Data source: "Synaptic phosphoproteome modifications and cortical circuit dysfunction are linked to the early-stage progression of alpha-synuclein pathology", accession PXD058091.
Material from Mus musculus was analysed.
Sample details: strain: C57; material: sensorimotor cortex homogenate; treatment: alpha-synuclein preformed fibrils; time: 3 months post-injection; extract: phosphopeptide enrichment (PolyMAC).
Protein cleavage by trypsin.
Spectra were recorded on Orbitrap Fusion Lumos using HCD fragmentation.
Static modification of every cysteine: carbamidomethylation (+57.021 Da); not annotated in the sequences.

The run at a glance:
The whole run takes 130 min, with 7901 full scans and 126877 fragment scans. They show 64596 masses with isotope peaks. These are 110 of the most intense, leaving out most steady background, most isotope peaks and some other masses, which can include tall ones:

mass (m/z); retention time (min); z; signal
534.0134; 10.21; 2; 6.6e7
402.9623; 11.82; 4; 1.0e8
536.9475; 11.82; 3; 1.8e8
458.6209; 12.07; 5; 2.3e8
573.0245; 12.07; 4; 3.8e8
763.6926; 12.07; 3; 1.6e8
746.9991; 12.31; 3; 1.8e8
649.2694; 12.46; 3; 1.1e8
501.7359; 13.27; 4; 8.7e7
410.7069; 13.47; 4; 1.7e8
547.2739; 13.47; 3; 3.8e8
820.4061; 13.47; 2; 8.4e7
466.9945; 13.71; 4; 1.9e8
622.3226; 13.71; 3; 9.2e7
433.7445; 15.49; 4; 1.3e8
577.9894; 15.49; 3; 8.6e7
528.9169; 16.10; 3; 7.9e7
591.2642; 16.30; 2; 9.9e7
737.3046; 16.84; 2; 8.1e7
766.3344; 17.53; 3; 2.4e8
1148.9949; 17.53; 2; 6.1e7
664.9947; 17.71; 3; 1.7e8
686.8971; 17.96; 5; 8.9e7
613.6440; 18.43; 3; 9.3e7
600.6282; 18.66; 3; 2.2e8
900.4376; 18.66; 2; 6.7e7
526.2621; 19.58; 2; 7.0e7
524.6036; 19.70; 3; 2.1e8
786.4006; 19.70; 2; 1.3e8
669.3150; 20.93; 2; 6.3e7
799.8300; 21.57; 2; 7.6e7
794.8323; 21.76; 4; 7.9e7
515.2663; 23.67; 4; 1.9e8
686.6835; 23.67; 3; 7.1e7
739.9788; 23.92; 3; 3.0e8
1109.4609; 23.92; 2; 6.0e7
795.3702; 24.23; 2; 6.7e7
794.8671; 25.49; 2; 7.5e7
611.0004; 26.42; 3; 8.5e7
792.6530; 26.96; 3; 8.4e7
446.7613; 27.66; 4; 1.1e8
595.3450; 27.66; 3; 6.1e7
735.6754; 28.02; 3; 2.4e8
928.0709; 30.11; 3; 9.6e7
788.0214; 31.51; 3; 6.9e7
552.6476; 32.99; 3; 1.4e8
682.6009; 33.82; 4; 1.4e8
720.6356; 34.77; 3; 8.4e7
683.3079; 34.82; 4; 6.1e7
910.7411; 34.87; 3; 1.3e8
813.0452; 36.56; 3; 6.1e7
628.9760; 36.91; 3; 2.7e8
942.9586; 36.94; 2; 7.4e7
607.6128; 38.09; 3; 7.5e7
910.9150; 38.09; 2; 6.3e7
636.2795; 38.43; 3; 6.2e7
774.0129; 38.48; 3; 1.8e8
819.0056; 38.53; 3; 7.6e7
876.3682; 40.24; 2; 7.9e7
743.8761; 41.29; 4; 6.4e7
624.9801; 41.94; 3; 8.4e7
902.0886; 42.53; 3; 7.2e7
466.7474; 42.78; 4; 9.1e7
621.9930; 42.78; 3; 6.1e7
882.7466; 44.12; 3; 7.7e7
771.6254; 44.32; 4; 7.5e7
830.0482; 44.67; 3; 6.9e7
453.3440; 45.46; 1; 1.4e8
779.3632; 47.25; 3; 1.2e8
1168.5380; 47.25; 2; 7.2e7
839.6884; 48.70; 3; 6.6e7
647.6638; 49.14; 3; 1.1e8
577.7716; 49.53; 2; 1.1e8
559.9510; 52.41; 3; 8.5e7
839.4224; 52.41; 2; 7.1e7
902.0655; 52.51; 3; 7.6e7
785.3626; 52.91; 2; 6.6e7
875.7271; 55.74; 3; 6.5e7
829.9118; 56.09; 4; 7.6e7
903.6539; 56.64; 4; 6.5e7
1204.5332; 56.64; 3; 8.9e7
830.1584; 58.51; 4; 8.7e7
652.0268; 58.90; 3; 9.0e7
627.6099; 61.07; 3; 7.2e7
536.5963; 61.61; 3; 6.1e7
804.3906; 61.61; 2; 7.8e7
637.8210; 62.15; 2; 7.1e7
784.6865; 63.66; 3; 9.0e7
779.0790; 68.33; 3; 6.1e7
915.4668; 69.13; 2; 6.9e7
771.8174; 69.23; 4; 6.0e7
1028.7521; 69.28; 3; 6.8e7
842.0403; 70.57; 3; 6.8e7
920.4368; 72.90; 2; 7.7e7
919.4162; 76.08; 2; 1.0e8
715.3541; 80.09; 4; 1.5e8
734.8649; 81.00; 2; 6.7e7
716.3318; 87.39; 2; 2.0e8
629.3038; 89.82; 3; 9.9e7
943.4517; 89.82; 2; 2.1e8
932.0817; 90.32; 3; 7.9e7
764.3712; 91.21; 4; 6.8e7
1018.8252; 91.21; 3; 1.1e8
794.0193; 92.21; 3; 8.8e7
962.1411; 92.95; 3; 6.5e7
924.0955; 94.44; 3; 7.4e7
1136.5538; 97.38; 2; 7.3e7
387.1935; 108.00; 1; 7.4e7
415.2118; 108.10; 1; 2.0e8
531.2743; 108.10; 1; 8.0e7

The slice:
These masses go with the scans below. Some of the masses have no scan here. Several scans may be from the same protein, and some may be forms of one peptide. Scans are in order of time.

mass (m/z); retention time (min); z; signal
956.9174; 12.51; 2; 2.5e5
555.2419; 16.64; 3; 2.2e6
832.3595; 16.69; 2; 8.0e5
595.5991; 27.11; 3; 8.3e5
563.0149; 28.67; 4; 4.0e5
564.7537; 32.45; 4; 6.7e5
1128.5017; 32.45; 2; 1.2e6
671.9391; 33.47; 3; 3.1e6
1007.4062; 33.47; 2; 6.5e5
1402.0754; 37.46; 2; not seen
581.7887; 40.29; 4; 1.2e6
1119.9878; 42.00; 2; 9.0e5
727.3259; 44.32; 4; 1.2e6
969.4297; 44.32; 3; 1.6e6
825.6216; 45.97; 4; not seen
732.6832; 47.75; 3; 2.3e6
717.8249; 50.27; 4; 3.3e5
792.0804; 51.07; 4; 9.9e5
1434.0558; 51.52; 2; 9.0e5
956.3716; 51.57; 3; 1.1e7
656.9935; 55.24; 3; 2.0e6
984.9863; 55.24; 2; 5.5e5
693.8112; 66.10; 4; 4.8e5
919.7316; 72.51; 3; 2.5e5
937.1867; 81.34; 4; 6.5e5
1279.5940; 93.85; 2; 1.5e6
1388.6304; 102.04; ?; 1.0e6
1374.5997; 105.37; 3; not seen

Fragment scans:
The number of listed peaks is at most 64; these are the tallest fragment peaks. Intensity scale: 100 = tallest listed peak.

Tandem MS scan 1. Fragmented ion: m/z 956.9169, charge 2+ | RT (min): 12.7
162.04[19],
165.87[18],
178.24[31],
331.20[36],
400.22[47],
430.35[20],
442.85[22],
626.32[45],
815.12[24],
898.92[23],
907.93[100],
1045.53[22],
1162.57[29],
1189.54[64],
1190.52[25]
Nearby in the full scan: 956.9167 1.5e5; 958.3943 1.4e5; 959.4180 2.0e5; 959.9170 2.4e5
Fragment annotation:
ion	m/z
y3 +PSK	331.20
b11	1189.54
y4-H3PO4	400.22
y6-H3PO4	626.32
parent-H3PO4 2+	907.93
Interpretation: SREQSESVNTAPES[+79.9663]PSK
Assignment confidence: toss-up, 60%
Could also be: none close

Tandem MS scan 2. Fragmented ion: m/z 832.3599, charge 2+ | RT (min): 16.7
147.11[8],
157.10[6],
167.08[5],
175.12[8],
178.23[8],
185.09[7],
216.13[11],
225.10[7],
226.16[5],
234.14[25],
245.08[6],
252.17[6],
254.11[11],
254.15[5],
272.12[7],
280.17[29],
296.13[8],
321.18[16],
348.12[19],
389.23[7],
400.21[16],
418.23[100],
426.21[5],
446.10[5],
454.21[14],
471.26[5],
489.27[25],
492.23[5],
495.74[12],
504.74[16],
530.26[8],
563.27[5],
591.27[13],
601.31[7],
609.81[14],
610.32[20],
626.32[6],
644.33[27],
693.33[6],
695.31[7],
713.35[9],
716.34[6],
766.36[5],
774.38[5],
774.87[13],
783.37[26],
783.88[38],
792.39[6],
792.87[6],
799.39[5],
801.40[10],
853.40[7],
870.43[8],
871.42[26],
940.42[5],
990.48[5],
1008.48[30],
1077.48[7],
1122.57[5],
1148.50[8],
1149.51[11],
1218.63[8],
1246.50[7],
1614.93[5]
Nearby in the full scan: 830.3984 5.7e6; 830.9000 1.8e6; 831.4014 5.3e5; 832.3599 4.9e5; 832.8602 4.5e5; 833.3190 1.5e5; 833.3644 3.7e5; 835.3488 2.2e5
Fragment annotation:
ion	m/z
y1 +K	147.11
y2 +S	234.14
y3 +S	321.18
y4 +P	418.23
y5 +A	489.27
y6 +H	626.32
y7 +S	713.35
y9 +SA	871.42
y10 +H	1008.48
y10 2+	504.74
y12 +PL	1218.63
y12 2+	609.81
b3 +YDS[+79.9663]	446.10
b11	1246.50
y2-H2O	216.13
y4-H2O	400.21
y5-H2O	471.26
y10-H2O	990.48
y10-H2O 2+	495.74
y12-NH3 2+	601.31
y13-H3PO4 2+	644.33
b3-H3PO4	348.12
b6-H3PO4	695.31
b8-H3PO4	853.40
b9-H3PO4	940.42
b10-H3PO4	1077.48
b11-H3PO4	1148.50
parent-H3PO4 2+	783.37
int. PS-CO	157.10
int. PS-H2O	167.08
int. PS	185.09
int. HS	225.10
int. PSS-H2O	254.11
int. PSS	272.12
int. HSA	296.13
y12 2+ 13C	610.32
parent-H3PO4 2+ 13C	783.88
b11-H3PO4 13C	1149.51
Interpretation: YDS[+79.9663]PLHSASHAPSSK
Assignment confidence: near certain, 99%
Could also be: none close

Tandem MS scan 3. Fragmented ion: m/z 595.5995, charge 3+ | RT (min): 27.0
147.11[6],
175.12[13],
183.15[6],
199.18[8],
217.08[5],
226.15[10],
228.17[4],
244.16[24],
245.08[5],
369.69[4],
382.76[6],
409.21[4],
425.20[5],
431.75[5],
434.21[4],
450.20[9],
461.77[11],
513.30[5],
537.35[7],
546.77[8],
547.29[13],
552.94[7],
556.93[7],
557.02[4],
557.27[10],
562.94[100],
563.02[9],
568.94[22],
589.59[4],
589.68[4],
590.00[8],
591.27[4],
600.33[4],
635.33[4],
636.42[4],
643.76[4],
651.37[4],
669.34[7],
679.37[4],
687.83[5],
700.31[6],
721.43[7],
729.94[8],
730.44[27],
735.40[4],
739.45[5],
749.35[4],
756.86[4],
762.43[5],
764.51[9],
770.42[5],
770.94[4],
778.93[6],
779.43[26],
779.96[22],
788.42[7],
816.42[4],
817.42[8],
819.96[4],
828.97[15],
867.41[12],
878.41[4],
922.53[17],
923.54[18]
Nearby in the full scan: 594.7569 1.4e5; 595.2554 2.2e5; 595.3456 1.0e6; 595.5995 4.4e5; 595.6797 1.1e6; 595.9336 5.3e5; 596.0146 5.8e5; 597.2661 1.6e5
Fragment annotation:
ion	m/z
y1 +R	175.12
y6	788.42
y11 2+	687.83
y4-NH3	513.30
b8-H3PO4 2+	450.20
b11-H3PO4 2+	643.76
b12-H3PO4 2+	700.31
b13-H3PO4 2+	756.86
parent-H3PO4 3+	562.94
parent-H2O 3+	589.59
Interpretation: RSS[+79.9663]GREEDEEELLR
Assignment confidence: toss-up, 55%
Could also be: RS[+79.9663]SGREEDEEELLR (long shot, 35%)
Too few site-determining ions to place the modification firmly.

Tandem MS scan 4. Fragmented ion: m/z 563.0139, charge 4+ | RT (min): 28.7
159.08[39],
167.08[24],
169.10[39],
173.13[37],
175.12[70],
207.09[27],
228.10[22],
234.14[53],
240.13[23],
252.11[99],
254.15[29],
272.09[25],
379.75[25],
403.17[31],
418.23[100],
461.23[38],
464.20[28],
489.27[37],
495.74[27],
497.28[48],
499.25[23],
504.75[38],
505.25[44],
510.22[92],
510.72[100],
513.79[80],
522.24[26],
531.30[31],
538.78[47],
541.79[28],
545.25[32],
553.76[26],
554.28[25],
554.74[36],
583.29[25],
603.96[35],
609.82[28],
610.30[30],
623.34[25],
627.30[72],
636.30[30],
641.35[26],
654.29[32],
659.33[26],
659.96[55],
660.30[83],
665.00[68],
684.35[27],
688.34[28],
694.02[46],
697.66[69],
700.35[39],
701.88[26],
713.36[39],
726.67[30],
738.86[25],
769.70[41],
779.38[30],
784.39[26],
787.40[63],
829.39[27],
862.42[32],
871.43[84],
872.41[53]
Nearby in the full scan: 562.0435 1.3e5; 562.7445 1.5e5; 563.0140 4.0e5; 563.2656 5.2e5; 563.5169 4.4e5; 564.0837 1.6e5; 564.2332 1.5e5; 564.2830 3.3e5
Against scan 2, the neutral mass is about 585.32 Da heavier. The peaks in common include scan 2's y2, y4, y5, y7, y9, y10 2+ and y12 2+.
Fragment annotation:
ion	m/z
y2 +SK	234.14
y4 +PS	418.23
y5 +A	489.27
y7 +SH	713.36
y8 +A	784.39
y9 +S	871.43
y10 2+ +H	504.75
y12 2+ +PL	609.82
y18 3+	659.96
y19 3+ +L	697.66
y20 3+ +S	726.67
b2 +AS	159.08
y10-H2O 2+	495.74
b3-H2O	254.15
b13-H3PO4 2+	684.35
y10 2+ 13C	505.25
y18 3+ 13C	660.30
Interpretation: ASLASRYDS[+79.9663]PLHSASHAPSSK
Assignment confidence: likely, 75%
Could also be: ASLAS[+79.9663]RYDSPLHSASHAPSSK (long shot, 10%); ASLASRY[+79.9663]DSPLHSASHAPSSK (long shot, 10%)
Too few site-determining ions to place the modification firmly.

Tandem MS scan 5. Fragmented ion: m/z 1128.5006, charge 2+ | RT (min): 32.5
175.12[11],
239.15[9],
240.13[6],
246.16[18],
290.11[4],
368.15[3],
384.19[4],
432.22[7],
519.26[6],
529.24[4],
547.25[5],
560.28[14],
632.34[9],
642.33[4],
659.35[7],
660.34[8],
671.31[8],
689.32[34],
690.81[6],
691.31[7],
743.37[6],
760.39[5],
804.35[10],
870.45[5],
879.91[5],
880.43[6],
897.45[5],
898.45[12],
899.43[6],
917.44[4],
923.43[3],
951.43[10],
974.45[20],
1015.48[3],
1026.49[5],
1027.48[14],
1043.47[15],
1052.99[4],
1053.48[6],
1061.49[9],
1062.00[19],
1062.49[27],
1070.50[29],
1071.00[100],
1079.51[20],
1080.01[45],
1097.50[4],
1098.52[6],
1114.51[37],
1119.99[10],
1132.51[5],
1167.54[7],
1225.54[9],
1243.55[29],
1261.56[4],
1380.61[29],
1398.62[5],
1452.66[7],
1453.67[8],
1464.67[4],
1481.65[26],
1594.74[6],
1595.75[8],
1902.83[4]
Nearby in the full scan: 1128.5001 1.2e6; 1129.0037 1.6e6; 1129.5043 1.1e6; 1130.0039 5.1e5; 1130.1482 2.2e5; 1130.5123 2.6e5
Fragment annotation:
ion	m/z
y1 +R	175.12
y2 +A	246.16
y4 +GE	432.22
y5 +Q	560.28
y6 +E	689.32
y7 +D	804.35
y8 +L	917.44
y9 +G	974.45
y6-H2O	671.31
y10-H3PO4	1043.47
y11-H3PO4	1114.51
y12-H3PO4	1243.55
y13-H3PO4	1380.61
y13-H3PO4 2+	690.81
y14-H3PO4	1481.65
y15-H3PO4	1594.74
y18-H3PO4 2+	951.43
y19-H3PO4 2+	1015.48
b2-H2O	239.15
b2-NH3	240.13
b4-NH3	384.19
b5-NH3	547.25
b6-H2O	659.35
b6-NH3	660.34
b7-H2O	760.39
b8-H2O	897.45
b8-NH3	898.45
b9-H2O	1026.49
b9-NH3	1027.48
b10-NH3	1098.52
parent-H3PO4 2+	1079.51
parent-NH3 2+	1119.99
int. THE	368.15
y13-H3PO4 2+ 13C	691.31
parent-H3PO4 2+ 13C	1080.01
y15-H3PO4 13C	1595.75
Interpretation: QKGSYLTHEAS[+79.9663]GLDEQGEAR
Assignment confidence: near certain, 99%
Could also be: none close

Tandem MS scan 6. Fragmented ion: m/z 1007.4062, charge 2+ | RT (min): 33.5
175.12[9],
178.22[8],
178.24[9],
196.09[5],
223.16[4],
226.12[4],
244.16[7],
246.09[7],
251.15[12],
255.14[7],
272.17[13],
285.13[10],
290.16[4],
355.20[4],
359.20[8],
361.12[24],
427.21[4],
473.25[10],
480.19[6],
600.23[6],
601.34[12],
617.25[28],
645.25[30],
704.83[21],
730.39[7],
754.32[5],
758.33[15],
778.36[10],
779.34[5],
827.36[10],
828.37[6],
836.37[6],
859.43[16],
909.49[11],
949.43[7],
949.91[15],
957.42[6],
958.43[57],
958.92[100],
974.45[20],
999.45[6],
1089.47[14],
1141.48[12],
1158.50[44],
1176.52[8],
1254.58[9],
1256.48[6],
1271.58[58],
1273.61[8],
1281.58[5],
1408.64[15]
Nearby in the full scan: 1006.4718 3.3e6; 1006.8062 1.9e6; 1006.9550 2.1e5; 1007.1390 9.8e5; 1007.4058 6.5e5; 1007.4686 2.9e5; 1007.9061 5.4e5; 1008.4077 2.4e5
Fragment annotation:
ion	m/z
y1 +R	175.12
y2 +P	272.17
y3 +S	359.20
y4 +N	473.25
y5 +K	601.34
y6 +E	730.39
y7 +E	859.43
y8 +D	974.45
y9 +D	1089.47
y10 +S[+79.9663]	1256.48
y13 2+ +FHI	827.36
b2 +MN	246.09
b3 +D	361.12
b5 +FH	645.25
b6 +I	758.33
y2-NH3	255.14
y8-NH3	957.42
y10-H3PO4	1158.50
y11-H3PO4	1271.58
y12-H3PO4	1408.64
y12-H3PO4 2+	704.83
y13-H3PO4 2+	778.36
a5	617.25
parent-H3PO4 2+	958.43
int. HI-CO	223.16
int. HI	251.15
int. FH	285.13
parent-H3PO4 2+ 13C	958.92
Interpretation: MNDFHIS[+79.9663]DDEEKNSPR
Assignment confidence: near certain, 99%
Could also be: none close

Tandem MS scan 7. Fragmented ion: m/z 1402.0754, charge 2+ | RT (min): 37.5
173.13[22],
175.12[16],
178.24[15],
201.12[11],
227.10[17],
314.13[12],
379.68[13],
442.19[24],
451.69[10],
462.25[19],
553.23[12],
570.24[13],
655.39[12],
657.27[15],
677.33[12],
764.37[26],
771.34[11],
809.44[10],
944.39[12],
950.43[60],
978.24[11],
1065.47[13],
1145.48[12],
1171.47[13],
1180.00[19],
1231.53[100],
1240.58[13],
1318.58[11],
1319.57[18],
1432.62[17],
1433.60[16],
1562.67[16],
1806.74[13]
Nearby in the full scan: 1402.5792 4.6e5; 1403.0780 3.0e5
Fragment annotation:
ion	m/z
y1 +R	175.12
y3 +TW	462.25
y5 +SQ	677.33
y6 +S	764.37
y8 +GE	950.43
y9 +D	1065.47
b2 +SL	201.12
b7	771.34
y11-H3PO4	1231.53
y12-H3PO4	1318.58
y13-H3PO4	1432.62
y17-H3PO4	1806.74
a2	173.13
int. EP	227.10
int. PES	314.13
int. PESQ	442.19
Interpretation: SLEPESQQSSAENSPS[+79.9663]DGESSQTWR
Assignment confidence: very likely, 90%
Could also be: SLEPESQQSSAENS[+79.9663]PSDGESSQTWR (long shot, 5%)
Too few site-determining ions to place the modification firmly.

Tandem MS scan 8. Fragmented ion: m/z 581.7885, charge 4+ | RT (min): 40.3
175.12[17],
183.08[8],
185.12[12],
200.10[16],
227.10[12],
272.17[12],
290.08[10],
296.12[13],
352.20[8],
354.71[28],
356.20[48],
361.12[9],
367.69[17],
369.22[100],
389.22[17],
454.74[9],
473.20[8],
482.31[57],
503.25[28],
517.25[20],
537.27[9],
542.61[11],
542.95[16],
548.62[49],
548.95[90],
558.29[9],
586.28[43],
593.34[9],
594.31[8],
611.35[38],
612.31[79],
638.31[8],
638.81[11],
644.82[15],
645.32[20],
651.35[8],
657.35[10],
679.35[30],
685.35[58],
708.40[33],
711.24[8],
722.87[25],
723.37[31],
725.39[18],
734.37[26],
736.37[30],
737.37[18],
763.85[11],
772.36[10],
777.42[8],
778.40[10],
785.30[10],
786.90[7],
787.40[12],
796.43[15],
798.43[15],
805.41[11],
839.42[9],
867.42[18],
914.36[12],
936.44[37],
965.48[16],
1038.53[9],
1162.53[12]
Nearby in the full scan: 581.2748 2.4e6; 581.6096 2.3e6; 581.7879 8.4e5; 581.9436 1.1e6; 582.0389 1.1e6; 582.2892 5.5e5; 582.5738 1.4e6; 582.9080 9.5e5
Fragment annotation:
ion	m/z
y6	612.31
y7 +L	725.39
y8 +A	796.43
y10 +NQ	1038.53
y14 2+	763.85
b5	473.20
b6 +I	586.28
b7 +V	685.35
b8 +I	798.43
b2-NH3	227.10
a6	558.29
a7	657.35
int. CEA	361.12
Interpretation: KDDGGIVICEAQNQALPSGHSK
Assignment confidence: very likely, 90%
Could also be: none close

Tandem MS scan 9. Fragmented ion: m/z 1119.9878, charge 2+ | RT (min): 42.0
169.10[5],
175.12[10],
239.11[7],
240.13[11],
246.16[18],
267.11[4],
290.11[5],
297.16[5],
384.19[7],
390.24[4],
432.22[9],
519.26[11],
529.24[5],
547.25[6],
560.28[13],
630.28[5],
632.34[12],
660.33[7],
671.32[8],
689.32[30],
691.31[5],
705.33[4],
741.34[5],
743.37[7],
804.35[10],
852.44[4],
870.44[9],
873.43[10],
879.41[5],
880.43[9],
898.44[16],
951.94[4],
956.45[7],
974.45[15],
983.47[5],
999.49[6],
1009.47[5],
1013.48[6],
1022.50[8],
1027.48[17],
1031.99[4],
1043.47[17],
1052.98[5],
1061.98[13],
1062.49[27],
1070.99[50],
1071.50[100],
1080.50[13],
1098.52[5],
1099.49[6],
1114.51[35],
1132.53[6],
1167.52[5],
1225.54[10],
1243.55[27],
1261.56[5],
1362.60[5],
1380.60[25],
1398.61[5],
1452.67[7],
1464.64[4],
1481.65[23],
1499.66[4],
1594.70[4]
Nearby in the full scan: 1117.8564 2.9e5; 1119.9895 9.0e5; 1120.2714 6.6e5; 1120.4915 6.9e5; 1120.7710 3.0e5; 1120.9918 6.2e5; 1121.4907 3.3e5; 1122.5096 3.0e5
Relative to scan 5, the neutral mass is about 17.03 Da lighter. The peaks in common include scan 5's y1, y2, y4, y5, y6, y7 and y9.
Fragment annotation:
ion	m/z
y1 +R	175.12
y2 +A	246.16
y4 +GE	432.22
y5 +Q	560.28
y6 +E	689.32
y7 +D	804.35
y9 +GL	974.45
b2 +[-17.0265]-QK	240.13
b3 +G	297.16
b4 +S	384.19
b5 +Y	547.25
b6 +L	660.33
b8 +TH	898.44
b9 +E	1027.48
b10 +A	1098.52
y6-H2O	671.32
y10-H3PO4	1043.47
y11-H3PO4	1114.51
y12-H3PO4	1243.55
y13-H3PO4	1380.60
y14-H3PO4	1481.65
y14-H3PO4 2+	741.34
y16-H3PO4 2+	879.41
b5-H2O	529.24
b7-H2O	743.37
b8-H2O	880.43
b9-H2O	1009.47
b10-H2O	1080.50
b14-H3PO4	1452.67
a5	519.26
a6	632.34
a9	999.49
parent-H3PO4 2+	1070.99
int. TH	239.11
int. HE	267.11
parent-H3PO4 2+ 13C	1071.50
Interpretation: [-17.0265]-QKGSYLTHEAS[+79.9663]GLDEQGEAR
Assignment confidence: near certain, 99%
Could also be: none close

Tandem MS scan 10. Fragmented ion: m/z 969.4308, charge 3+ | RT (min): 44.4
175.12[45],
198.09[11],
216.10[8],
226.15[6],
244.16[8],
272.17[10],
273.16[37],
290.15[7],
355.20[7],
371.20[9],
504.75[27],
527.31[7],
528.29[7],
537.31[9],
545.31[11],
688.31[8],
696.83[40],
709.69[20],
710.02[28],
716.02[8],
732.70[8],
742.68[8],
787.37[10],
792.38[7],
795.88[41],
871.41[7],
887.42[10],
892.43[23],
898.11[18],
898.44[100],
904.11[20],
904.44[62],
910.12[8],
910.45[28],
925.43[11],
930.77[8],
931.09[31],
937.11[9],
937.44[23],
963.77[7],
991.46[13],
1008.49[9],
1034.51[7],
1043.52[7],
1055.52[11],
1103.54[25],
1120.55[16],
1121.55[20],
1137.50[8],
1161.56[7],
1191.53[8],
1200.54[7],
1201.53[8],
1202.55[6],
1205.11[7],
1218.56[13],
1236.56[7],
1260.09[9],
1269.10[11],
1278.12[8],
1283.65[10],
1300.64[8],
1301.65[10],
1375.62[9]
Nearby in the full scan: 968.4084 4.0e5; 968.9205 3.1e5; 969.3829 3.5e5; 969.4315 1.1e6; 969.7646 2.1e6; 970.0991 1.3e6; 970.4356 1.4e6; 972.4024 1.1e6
Fragment annotation:
ion	m/z
y1 +R	175.12
y2 +D	290.15
y4 +VR	545.31
y4 2+	273.16
y8	1008.49
y8 2+	504.75
y12 2+	696.83
y14 2+ +PT	795.88
b2 +QS	216.10
y4-H2O	527.31
y4-NH3	528.29
y8-NH3	991.46
y10-NH3	1191.53
y12-NH3	1375.62
y12-NH3 2+	688.31
b2-H2O	198.09
b11-H3PO4	1218.56
b23-H3PO4 2+	1260.09
int. DVR	371.20
Interpretation: QSLGES[+79.9663]PRTLS[+79.9663]PTPSAEGYQDVRDR
Assignment confidence: likely, 65%
Could also be: QS[+79.9663]LGESPRTLS[+79.9663]PTPSAEGYQDVRDR (long shot, 10%)
Too few site-determining ions to place the modification firmly.

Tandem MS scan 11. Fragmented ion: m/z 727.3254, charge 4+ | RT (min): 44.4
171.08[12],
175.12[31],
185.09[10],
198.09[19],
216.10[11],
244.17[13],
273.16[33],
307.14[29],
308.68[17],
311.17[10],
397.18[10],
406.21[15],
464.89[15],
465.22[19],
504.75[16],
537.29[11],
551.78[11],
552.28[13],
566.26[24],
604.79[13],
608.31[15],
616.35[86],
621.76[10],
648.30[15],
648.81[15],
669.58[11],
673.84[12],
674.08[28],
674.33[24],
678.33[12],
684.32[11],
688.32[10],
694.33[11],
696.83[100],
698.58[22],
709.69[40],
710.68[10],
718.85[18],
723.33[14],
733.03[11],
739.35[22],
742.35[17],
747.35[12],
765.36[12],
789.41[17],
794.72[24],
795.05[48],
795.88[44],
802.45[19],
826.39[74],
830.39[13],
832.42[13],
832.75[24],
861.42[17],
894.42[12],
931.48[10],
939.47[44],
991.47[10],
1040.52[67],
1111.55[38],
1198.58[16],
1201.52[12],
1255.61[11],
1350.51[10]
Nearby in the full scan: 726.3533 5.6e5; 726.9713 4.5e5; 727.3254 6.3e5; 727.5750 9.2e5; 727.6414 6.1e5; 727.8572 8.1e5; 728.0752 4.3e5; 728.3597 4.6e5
Fragment annotation:
ion	m/z
y1 +R	175.12
y4 2+ +VRD	273.16
y8 2+	504.75
y10 2+ +AE	604.79
y11 2+ +S	648.30
y12 2+ +P	696.83
y12 3+	464.89
y13 2+ +T	747.35
y14 2+ +P	795.88
y19 3+	742.35
b2 +QS	216.10
y8-NH3	991.47
y12-NH3 2+	688.32
y15-H3PO4 2+	830.39
b2-H2O	198.09
b3-H2O	311.17
b10-H2O 2+	566.26
y12 3+ 13C	465.22
y11 2+ 13C	648.81
Interpretation: QSLGES[+79.9663]PRTLS[+79.9663]PTPSAEGYQDVRDR
Assignment confidence: likely, 70%
Could also be: QSLGES[+79.9663]PRT[+79.9663]LSPTPSAEGYQDVRDR (long shot, 5%); QS[+79.9663]LGESPRTLS[+79.9663]PTPSAEGYQDVRDR (long shot, 5%); QSLGESPRT[+79.9663]LS[+79.9663]PTPSAEGYQDVRDR (long shot, 5%)
Too few site-determining ions to place the modification firmly.
Likely also present: AGAGSATLSMAYAGAR, charge 2, m/z 727.86; its peaks: y6 608.31, y7 739.35, y8 826.39, y9 939.47, y10 1040.52, y11 1111.55, y13 1255.61

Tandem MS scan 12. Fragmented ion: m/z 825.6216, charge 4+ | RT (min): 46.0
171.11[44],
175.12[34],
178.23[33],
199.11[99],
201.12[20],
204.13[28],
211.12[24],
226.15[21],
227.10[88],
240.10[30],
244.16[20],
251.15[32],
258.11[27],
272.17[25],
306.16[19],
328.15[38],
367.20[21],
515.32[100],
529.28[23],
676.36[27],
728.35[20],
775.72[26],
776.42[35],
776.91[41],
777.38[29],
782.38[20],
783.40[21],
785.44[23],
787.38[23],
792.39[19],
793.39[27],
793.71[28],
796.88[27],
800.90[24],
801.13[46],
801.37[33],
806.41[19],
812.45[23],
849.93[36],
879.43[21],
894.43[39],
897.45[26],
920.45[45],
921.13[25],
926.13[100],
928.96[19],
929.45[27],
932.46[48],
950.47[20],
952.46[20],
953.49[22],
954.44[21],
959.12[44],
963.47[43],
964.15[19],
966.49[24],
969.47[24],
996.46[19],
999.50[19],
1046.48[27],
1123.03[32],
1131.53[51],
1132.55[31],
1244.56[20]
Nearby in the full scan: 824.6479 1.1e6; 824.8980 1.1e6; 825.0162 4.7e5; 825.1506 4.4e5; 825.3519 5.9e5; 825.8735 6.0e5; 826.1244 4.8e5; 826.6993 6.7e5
Fragment annotation:
ion	m/z
y5	515.32
y8 +PAE	812.45
y14 2+	676.36
y16 2+ +ME	806.41
y17 2+ +S	849.93
y19 2+ +GT	928.96
b2 +TP	199.11
b3 +E	328.15
y4-NH3 2+	201.12
y19-NH3 2+	920.45
a2	171.11
parent-H3PO4 4+	801.13
Interpretation: TPEPLS[+79.9663]RTGS[+79.9663]QEGTSMEGSRPAAPAEPGTLK
Assignment confidence: toss-up, 45%
Could also be: TPEPLSRT[+79.9663]GS[+79.9663]QEGTSMEGSRPAAPAEPGTLK (long shot, 20%); TPEPLS[+79.9663]RT[+79.9663]GSQEGTSMEGSRPAAPAEPGTLK (long shot, 20%)
Too few site-determining ions to place the modification firmly.

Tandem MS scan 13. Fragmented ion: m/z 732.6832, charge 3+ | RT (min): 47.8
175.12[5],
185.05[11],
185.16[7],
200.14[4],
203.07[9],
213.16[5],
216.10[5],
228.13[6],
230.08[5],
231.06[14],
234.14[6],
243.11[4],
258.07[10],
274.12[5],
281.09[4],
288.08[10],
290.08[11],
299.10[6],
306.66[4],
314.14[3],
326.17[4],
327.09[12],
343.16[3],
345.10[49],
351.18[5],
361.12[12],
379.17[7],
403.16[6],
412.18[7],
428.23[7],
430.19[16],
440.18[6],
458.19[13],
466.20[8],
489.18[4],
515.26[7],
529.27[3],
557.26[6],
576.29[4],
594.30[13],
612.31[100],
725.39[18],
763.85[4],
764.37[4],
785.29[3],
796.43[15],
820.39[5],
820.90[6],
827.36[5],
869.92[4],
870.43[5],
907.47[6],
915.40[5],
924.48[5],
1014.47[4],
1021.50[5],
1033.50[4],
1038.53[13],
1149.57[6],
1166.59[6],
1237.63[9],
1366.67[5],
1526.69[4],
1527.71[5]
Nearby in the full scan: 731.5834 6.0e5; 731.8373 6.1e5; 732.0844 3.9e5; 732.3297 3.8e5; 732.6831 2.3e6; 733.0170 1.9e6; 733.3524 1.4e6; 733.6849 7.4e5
Compared with scan 8, this peptide measures about 128.10 Da lighter. The peaks in common include that scan's y6, y7, y8, y10 and y14 2+. Moved by the same mass: that scan's b5 to 345.10 (b4 here), b6 to 458.19 (b5 here), b7 to 557.26 (b6 here).
Fragment annotation:
ion	m/z
y2 +SK	234.14
y4 +GH	428.23
y5 +S	515.26
y6 +P	612.31
y6 2+	306.66
y7 +L	725.39
y8 +A	796.43
y9 +Q	924.48
y10 +N	1038.53
y11 +Q	1166.59
y12 +A	1237.63
y13 +E	1366.67
y14 +C	1526.69
y14 2+	763.85
y15 2+ +I	820.39
y16 2+ +V	869.92
b2 +DD	231.06
b3 +G	288.08
b4 +G	345.10
b5 +I	458.19
b6 +V	557.26
y6-H2O	594.30
y9-NH3	907.47
y10-NH3	1021.50
y11-NH3	1149.57
b4-H2O	327.09
b5-H2O	440.18
a2	203.07
a5	430.19
int. IV-CO	185.16
int. IV	213.16
int. GGI	228.13
int. DGG	230.08
int. QN	243.11
int. IC	274.12
int. CE	290.08
int. AQN	314.14
int. DGGI	343.16
int. CEA	361.12
int. PSGH	379.17
int. ICE	403.16
int. PSGHS	466.20
int. CEAQ	489.18
y15 2+ 13C	820.90
y16 2+ 13C	870.43
Interpretation: DDGGIVICEAQNQALPSGHSK
Assignment confidence: near certain, 99%
Could also be: none close

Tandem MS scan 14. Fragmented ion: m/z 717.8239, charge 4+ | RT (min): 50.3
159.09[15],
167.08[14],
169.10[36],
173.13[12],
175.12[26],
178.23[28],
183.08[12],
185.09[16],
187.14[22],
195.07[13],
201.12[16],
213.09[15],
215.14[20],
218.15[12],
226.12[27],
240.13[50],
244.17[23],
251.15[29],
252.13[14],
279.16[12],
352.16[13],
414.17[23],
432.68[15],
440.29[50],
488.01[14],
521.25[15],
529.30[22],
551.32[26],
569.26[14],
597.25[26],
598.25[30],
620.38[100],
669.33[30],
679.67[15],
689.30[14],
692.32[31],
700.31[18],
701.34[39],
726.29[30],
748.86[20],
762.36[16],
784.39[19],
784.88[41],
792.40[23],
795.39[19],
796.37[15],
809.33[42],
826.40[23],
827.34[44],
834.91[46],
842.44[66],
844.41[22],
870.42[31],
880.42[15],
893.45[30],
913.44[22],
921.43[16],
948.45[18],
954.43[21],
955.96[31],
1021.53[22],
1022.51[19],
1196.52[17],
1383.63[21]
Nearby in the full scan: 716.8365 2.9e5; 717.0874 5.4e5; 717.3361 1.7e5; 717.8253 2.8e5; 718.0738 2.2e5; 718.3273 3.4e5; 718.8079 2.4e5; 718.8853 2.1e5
Fragment annotation:
ion	m/z
y1 +R	175.12
y4 +TMN	521.25
y7 +GTL	792.40
y8 +T	893.45
y9 +K	1021.53
y12 +CSD	1383.63
y12 2+	692.32
y13 2+ +I	748.86
y14 2+ +A	784.39
y15 2+ +T	834.91
y16 2+ +A	870.42
y18 2+ +GN	955.96
b2 +HL	251.15
b5 +DAC	597.25
b6 +E	726.29
b7 +T	827.34
b7 2+	414.17
y15-NH3 2+	826.40
b7-H2O	809.33
Interpretation: HLDACETMGNATAICSDKTGTLTMNR
Assignment confidence: near certain, 99%
Could also be: none close

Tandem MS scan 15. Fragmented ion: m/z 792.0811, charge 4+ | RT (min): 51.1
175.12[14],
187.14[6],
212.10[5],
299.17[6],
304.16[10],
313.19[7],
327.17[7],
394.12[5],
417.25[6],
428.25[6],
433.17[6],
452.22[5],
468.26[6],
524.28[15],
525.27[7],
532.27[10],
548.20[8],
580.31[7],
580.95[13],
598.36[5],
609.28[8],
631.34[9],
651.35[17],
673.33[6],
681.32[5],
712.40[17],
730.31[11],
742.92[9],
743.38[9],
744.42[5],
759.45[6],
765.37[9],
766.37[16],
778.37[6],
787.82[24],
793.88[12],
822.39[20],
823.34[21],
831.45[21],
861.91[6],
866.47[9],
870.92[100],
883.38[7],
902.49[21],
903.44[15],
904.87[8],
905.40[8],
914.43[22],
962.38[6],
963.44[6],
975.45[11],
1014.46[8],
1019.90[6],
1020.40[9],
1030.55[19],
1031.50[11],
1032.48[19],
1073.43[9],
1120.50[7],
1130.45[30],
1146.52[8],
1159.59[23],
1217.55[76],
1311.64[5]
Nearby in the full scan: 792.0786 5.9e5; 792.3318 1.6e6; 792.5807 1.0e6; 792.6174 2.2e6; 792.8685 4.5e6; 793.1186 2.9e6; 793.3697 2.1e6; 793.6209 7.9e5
Fragment annotation:
ion	m/z
y1 +R	175.12
y2 +E	304.16
y3 +L	417.25
y4 +Y	580.31
y5 +A	651.35
y6 +D	766.37
y7 +H	903.44
y7 2+	452.22
y8 +Q	1031.50
y9 +D	1146.52
b4	428.25
b6 +GI	598.36
b7 +N	712.40
b9 +PG	866.47
y8-NH3	1014.46
y12-H3PO4 2+	730.31
y14-H3PO4 2+	823.34
y15-H3PO4 2+	904.87
y16-H3PO4 2+	962.38
y17-H3PO4 2+	1019.90
parent-NH3 4+	787.82
int. YDD	394.12
int. PGYD	433.17
int. PGYDD	548.20
y17-H3PO4 2+ 13C	1020.40
Interpretation: GLKEGINPGYDDYADS[+79.9663]DEDQHDAYLER
Assignment confidence: near certain, 99%
Could also be: none close

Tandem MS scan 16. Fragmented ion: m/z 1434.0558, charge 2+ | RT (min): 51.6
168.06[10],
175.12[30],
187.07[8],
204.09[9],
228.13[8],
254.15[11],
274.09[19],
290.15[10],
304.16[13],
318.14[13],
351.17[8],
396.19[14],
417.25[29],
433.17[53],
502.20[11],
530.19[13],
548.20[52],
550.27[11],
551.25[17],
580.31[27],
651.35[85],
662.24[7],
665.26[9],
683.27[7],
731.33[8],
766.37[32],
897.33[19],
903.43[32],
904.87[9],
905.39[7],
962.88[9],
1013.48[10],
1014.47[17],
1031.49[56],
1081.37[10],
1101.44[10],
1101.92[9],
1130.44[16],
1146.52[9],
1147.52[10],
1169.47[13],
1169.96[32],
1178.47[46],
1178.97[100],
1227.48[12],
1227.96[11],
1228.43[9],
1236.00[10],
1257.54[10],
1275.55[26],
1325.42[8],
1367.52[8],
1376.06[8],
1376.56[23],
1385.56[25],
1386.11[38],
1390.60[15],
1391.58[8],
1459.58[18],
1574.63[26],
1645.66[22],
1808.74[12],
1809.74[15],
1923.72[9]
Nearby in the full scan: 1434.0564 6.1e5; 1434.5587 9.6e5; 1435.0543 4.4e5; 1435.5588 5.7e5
Relative to scan 15, the neutral mass is about 298.20 Da lighter. Shared peaks include scan 15's y2, y3, y4, y5, y6, y7, y8 and y9.
Fragment annotation:
ion	m/z
y1 +R	175.12
y2 +E	304.16
y3 +L	417.25
y4 +Y	580.31
y5 +A	651.35
y6 +D	766.37
y7 +H	903.43
y8 +Q	1031.49
y9 +D	1146.52
y10 +E	1275.55
y11 +D	1390.60
y20 2+	1227.48
b2 +EG	187.07
b7	731.33
y8-H2O	1013.48
y8-NH3	1014.47
y10-H2O	1257.54
y12-H3PO4	1459.58
y13-H3PO4	1574.63
y14-H3PO4	1645.66
y15-H3PO4	1808.74
y15-H3PO4 2+	904.87
y18-H3PO4 2+	1101.44
b4-H2O	396.19
b6-H2O	550.27
b6-NH3	551.25
b11-NH3	1178.47
int. IN	228.13
int. PGY	318.14
int. PGYD	433.17
int. PGYDD	548.20
y9 13C	1147.52
y15-H3PO4 13C	1809.74
Interpretation: EGINPGYDDYADS[+79.9663]DEDQHDAYLER
Assignment confidence: near certain, 99%
Could also be: none close

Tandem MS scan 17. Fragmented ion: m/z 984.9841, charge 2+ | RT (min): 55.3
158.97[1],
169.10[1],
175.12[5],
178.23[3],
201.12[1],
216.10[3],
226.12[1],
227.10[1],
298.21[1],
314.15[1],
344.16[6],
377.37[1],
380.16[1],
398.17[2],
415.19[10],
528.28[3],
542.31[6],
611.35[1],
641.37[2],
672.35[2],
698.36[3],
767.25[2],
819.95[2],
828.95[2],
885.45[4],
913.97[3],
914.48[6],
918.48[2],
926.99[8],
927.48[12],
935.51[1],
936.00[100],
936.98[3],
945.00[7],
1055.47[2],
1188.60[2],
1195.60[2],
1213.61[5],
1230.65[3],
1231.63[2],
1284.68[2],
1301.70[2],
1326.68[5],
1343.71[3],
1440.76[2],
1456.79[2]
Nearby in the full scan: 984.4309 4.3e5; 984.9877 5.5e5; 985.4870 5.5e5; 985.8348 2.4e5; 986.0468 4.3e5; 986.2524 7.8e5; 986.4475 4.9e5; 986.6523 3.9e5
Fragment annotation:
ion	m/z
y1 +R	175.12
y4 +PNR	542.31
b2 +TN	216.10
b3 +Q	344.16
b4 +A	415.19
b5 +I	528.28
b6 +L	641.37
y10-H3PO4	1230.65
y11-H3PO4	1343.71
y12-H3PO4	1456.79
b4-NH3	398.17
parent-H3PO4 2+	936.00
int. LS	201.12
int. NQA	314.15
Interpretation: TNQAILSQLYQS[+79.9663]PNRR
Assignment confidence: very likely, 95%
Could also be: none close

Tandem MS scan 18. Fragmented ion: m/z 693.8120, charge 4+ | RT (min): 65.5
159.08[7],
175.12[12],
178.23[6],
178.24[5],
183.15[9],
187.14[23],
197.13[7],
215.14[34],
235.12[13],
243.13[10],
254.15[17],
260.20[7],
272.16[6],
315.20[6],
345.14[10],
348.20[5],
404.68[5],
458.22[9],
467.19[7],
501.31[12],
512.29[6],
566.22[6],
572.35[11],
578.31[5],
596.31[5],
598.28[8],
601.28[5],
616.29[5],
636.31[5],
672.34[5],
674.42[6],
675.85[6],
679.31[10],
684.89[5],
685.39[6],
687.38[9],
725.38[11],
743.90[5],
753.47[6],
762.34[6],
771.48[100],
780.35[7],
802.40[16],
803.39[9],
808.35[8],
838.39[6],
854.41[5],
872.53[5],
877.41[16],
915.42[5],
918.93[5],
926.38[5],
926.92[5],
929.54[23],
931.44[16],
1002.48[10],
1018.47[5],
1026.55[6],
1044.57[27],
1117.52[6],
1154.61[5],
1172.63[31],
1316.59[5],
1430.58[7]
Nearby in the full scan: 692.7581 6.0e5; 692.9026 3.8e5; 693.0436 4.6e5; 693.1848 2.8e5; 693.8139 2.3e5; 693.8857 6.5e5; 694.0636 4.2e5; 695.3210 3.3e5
Fragment annotation:
ion	m/z
y1 +R	175.12
y4 +PTK	501.31
y5 +A	572.35
y6 +D	687.38
y7 +D	802.40
y8 +E	931.44
y9 +A	1002.48
y10 +D	1117.52
b2 +IE	243.13
b7	808.35
b7 2+	404.68
b9 +IP	1018.47
y13-H3PO4	1430.58
y16-H3PO4 2+	877.41
a2	215.14
a7	780.35
int. PHI	348.20
Interpretation: IEDSEPHIPLIDDT[+79.9663]DAEDDAPTKR
Assignment confidence: near certain, 98%
Could also be: none close
Likely also present: LTGADGTPPGFLLK, charge 2, m/z 693.89; its peaks: y2 260.20, b3 272.16, b5 458.22, b7 616.29, y6 674.42, y7 771.48, y8 872.53, y9 929.54, y10 1044.57, y12 1172.63

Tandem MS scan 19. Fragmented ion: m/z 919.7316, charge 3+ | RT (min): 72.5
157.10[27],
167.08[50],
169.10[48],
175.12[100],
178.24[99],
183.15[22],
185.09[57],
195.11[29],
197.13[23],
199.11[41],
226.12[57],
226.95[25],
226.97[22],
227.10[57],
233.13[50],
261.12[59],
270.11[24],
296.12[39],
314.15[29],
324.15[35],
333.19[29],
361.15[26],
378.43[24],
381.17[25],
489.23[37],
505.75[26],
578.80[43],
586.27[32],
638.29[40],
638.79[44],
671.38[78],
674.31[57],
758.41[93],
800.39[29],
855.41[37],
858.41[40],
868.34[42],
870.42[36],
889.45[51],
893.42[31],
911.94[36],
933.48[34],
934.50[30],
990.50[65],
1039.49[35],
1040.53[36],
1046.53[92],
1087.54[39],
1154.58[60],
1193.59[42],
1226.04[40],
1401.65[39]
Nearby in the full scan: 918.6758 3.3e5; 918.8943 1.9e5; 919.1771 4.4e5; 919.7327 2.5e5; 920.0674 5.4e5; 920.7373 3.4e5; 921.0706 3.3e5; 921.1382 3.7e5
Fragment annotation:
ion	m/z
y1 +R	175.12
y3 +SA	333.19
y6 +PQL	671.38
y7 +S	758.41
y8 +M	889.45
y9 +T	990.50
y10 +P	1087.54
b4	381.17
y11-H3PO4 2+	578.80
b9-H2O	868.34
int. PYID	489.23
Interpretation: GPPEGSETMPYIDES[+79.9663]PTMSPQLSAR
Assignment confidence: likely, 75%
Could also be: GPPEGSET[+79.9663]MPYIDESPTMSPQLSAR (long shot, 5%); GPPEGS[+79.9663]ETMPYIDESPTMSPQLSAR (long shot, 5%)
Too few site-determining ions to place the modification firmly.

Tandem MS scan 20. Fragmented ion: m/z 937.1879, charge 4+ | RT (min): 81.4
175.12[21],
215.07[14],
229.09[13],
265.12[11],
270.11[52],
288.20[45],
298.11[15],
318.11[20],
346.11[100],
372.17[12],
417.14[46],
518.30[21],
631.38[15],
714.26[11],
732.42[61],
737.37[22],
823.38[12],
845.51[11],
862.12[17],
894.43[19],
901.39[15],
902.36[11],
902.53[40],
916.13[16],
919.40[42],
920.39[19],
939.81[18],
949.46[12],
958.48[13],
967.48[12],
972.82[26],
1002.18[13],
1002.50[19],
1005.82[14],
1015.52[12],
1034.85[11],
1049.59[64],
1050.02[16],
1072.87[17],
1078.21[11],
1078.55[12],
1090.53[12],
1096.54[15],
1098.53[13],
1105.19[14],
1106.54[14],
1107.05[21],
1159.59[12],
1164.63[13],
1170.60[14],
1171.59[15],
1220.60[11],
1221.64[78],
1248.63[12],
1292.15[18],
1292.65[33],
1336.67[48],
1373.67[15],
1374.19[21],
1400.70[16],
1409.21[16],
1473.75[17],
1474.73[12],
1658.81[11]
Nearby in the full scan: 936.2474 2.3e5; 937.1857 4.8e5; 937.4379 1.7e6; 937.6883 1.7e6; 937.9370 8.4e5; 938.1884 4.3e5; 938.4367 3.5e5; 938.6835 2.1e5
Fragment annotation:
ion	m/z
y1 +R	175.12
y2 +L	288.20
y4 +TE	518.30
y5 +L	631.38
y6 +T	732.42
y7 +I	845.51
y8 +G	902.53
y9 +F	1049.59
y10 +D	1164.63
y11 +G	1221.64
y12 +D	1336.67
y13 2+ +H	737.37
y15 +AN	1658.81
y16 2+ +E	894.43
y17 2+ +K	958.48
y19 2+ +S[+79.9663]L	1098.53
b2 +[+42.0106]-GD	215.07
b3 +M	346.11
b4 +A	417.14
b9	902.36
y17-H2O 2+	949.46
y20-H3PO4 2+	1106.54
y21-H3PO4 2+	1170.60
y23-H3PO4 2+	1248.63
y24-H3PO4 2+	1292.15
y26-H3PO4 2+	1409.21
b7-H2O	714.26
a3	318.11
int. NN	229.09
y20-H3PO4 2+ 13C	1107.05
y24-H3PO4 2+ 13C	1292.65
Interpretation: [+42.0106]-GDMANNSVAYSGVKNS[+79.9663]LKEANHDGDFGITLTELR
Assignment confidence: near certain, 98%
Could also be: none close

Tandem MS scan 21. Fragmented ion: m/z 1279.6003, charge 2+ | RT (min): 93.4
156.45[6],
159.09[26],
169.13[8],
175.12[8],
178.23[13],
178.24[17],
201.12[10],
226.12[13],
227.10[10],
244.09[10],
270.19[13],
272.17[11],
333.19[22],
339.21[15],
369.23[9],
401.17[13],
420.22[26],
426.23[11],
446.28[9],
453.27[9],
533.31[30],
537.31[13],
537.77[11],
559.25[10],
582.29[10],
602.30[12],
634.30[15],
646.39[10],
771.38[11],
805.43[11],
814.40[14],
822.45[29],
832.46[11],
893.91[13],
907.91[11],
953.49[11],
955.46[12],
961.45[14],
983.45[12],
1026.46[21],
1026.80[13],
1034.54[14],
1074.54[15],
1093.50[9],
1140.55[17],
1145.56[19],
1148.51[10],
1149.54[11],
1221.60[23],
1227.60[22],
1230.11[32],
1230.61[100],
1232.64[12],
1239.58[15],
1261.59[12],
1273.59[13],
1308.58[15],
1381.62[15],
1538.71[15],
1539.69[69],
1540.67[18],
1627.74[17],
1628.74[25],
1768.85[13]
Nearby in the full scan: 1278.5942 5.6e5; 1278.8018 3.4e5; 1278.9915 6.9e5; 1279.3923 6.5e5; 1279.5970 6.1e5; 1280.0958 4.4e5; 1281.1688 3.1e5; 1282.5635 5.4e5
Fragment annotation:
ion	m/z
y2 +WK	333.19
y3 +S	420.22
y4 +L	533.31
y5 +I	646.39
y6 +W	832.46
y8 +SD	1034.54
y10 +PT	1232.64
b2 +RL	270.19
y11-H2O	1381.62
b3-H2O	339.21
b10-NH3	955.46
b11-H2O	1140.55
b12-H3PO4	1227.60
b16-H3PO4	1627.74
parent-H3PO4 2+	1230.11
int. PTSD	401.17
W immonium	159.09
parent-H3PO4 2+ 13C	1230.61
b16-H3PO4 13C	1628.74
Interpretation: RLSNASASGQWS[+79.9663]PTSDWILSWK picked at isotope +1
Assignment confidence: toss-up, 50%
Could also be: RLS[+79.9663]NASASGQWSPTSDWILSWK picked at isotope +1 (long shot, 15%); RLSNAS[+79.9663]ASGQWSPTSDWILSWK picked at isotope +1 (long shot, 10%); RLSNASAS[+79.9663]GQWSPTSDWILSWK picked at isotope +1 (long shot, 10%)
Too few site-determining ions to place the modification firmly.

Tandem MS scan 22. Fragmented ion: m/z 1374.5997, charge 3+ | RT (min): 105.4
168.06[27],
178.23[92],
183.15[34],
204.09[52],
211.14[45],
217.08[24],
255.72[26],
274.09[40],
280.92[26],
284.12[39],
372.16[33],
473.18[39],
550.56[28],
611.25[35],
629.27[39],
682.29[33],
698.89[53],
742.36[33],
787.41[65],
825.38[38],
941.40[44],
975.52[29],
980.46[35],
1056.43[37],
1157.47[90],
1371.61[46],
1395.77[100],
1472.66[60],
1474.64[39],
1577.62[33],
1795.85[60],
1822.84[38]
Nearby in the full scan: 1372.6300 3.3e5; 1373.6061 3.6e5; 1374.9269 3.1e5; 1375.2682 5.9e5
Fragment annotation:
ion	m/z
y5	611.25
y6 +A	682.29
y8 +CV	941.40
y9 +D	1056.43
y10 +T	1157.47
y12 +TL	1371.61
y13 +T	1472.66
y16 +PLL	1795.85
b4-H3PO4	473.18
b26-NH3 2+	1474.64
Interpretation: KDCS[+79.9663]PPPEESSPGEWSEALYPLLTTLTDCVAMMSDK
Assignment confidence: toss-up, 50%
Could also be: KDCSPPPEESS[+79.9663]PGEWSEALYPLLTTLTDCVAMMSDK (long shot, 25%); KDCSPPPEES[+79.9663]SPGEWSEALYPLLTTLTDCVAMMSDK (long shot, 5%)
Too few site-determining ions to place the modification firmly.

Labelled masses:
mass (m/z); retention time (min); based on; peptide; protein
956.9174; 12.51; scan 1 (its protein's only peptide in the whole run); SREQSESVNTAPES[+79.9663]PSK (uncertain); Brap, if the peptide is right (rests on one peptide)
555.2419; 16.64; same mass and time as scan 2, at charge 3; YDS[+79.9663]PLHSASHAPSSK; Ablim1
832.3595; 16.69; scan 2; YDS[+79.9663]PLHSASHAPSSK; Ablim1
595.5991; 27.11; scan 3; RSS[+79.9663]GREEDEEELLR (site uncertain); Ablim1
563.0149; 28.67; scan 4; ASLASRYDS[+79.9663]PLHSASHAPSSK (site uncertain); Ablim1
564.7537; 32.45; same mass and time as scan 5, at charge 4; QKGSYLTHEAS[+79.9663]GLDEQGEAR; Cadm4
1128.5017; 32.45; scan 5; QKGSYLTHEAS[+79.9663]GLDEQGEAR; Cadm4
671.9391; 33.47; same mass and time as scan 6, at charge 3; MNDFHIS[+79.9663]DDEEKNSPR; Map9
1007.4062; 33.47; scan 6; MNDFHIS[+79.9663]DDEEKNSPR; Map9
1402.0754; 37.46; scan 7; SLEPESQQSSAENSPS[+79.9663]DGESSQTWR (site uncertain); Hid1
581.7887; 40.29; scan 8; KDDGGIVICEAQNQALPSGHSK; Cadm4
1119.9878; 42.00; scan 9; [-17.0265]-QKGSYLTHEAS[+79.9663]GLDEQGEAR; Cadm4
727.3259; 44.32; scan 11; QSLGES[+79.9663]PRTLS[+79.9663]PTPSAEGYQDVRDR (site uncertain); Ablim1
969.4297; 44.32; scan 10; QSLGES[+79.9663]PRTLS[+79.9663]PTPSAEGYQDVRDR (uncertain); Ablim1, if the peptide is right
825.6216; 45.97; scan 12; TPEPLS[+79.9663]RTGS[+79.9663]QEGTSMEGSRPAAPAEPGTLK (site uncertain); Hid1
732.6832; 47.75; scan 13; DDGGIVICEAQNQALPSGHSK; Cadm4
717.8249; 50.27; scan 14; HLDACETMGNATAICSDKTGTLTMNR; Atp2b1 (or a close relative)
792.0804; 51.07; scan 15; GLKEGINPGYDDYADS[+79.9663]DEDQHDAYLER; Ssrp1
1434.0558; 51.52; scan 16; EGINPGYDDYADS[+79.9663]DEDQHDAYLER; Ssrp1
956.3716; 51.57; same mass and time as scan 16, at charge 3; EGINPGYDDYADS[+79.9663]DEDQHDAYLER; Ssrp1
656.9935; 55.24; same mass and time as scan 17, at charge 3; TNQAILSQLYQS[+79.9663]PNRR; Elavl2
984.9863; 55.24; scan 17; TNQAILSQLYQS[+79.9663]PNRR; Elavl2
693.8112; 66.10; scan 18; IEDSEPHIPLIDDT[+79.9663]DAEDDAPTKR; Atp2b1
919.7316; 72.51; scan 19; GPPEGSETMPYIDES[+79.9663]PTMSPQLSAR (site uncertain); Abr
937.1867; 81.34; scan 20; [+42.0106]-GDMANNSVAYSGVKNS[+79.9663]LKEANHDGDFGITLTELR; Atp2b1
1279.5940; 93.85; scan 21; RLSNASASGQWS[+79.9663]PTSDWILSWK picked at isotope +1 (site uncertain); Hid1
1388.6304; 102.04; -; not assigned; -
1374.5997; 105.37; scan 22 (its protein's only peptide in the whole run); KDCS[+79.9663]PPPEESSPGEWSEALYPLLTTLTDCVAMMSDK (site uncertain); Inpp4a (rests on one peptide)

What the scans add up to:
- Scans 2, 3, 4 and 11: 4 peptides of Actin-binding LIM protein 1 (Ablim1, Q8K4G5). These scans cover residues 465-489, 669-682 and 715-735 of its 861 residues. Scan 10 may belong here too.
- Scans 5, 8, 9 and 13: 3 peptides of Cell adhesion molecule 4 (Cadm4, Q8R464). These scans cover residues 191-212 and 351-370 of its 388 residues.
- Scans 7, 12 and 21: 3 peptides of Protein HID1 (Hid1, Q8R1F6). These scans cover residues 584-614, 640-664 and 668-689 of its 788 residues.
- Scans 14, 18 and 20: 3 peptides of Plasma membrane calcium-transporting ATPase 1 (Atp2b1, G5E829). These scans cover residues 2-35, 459-484 and 1152-1175 of its 1220 residues. 1 of the peptides could also come from a close relative.
- Scans 15 and 16: 2 peptides of FACT complex subunit SSRP1 (Ssrp1, Q08943). These scans cover residues 429-455 of its 708 residues.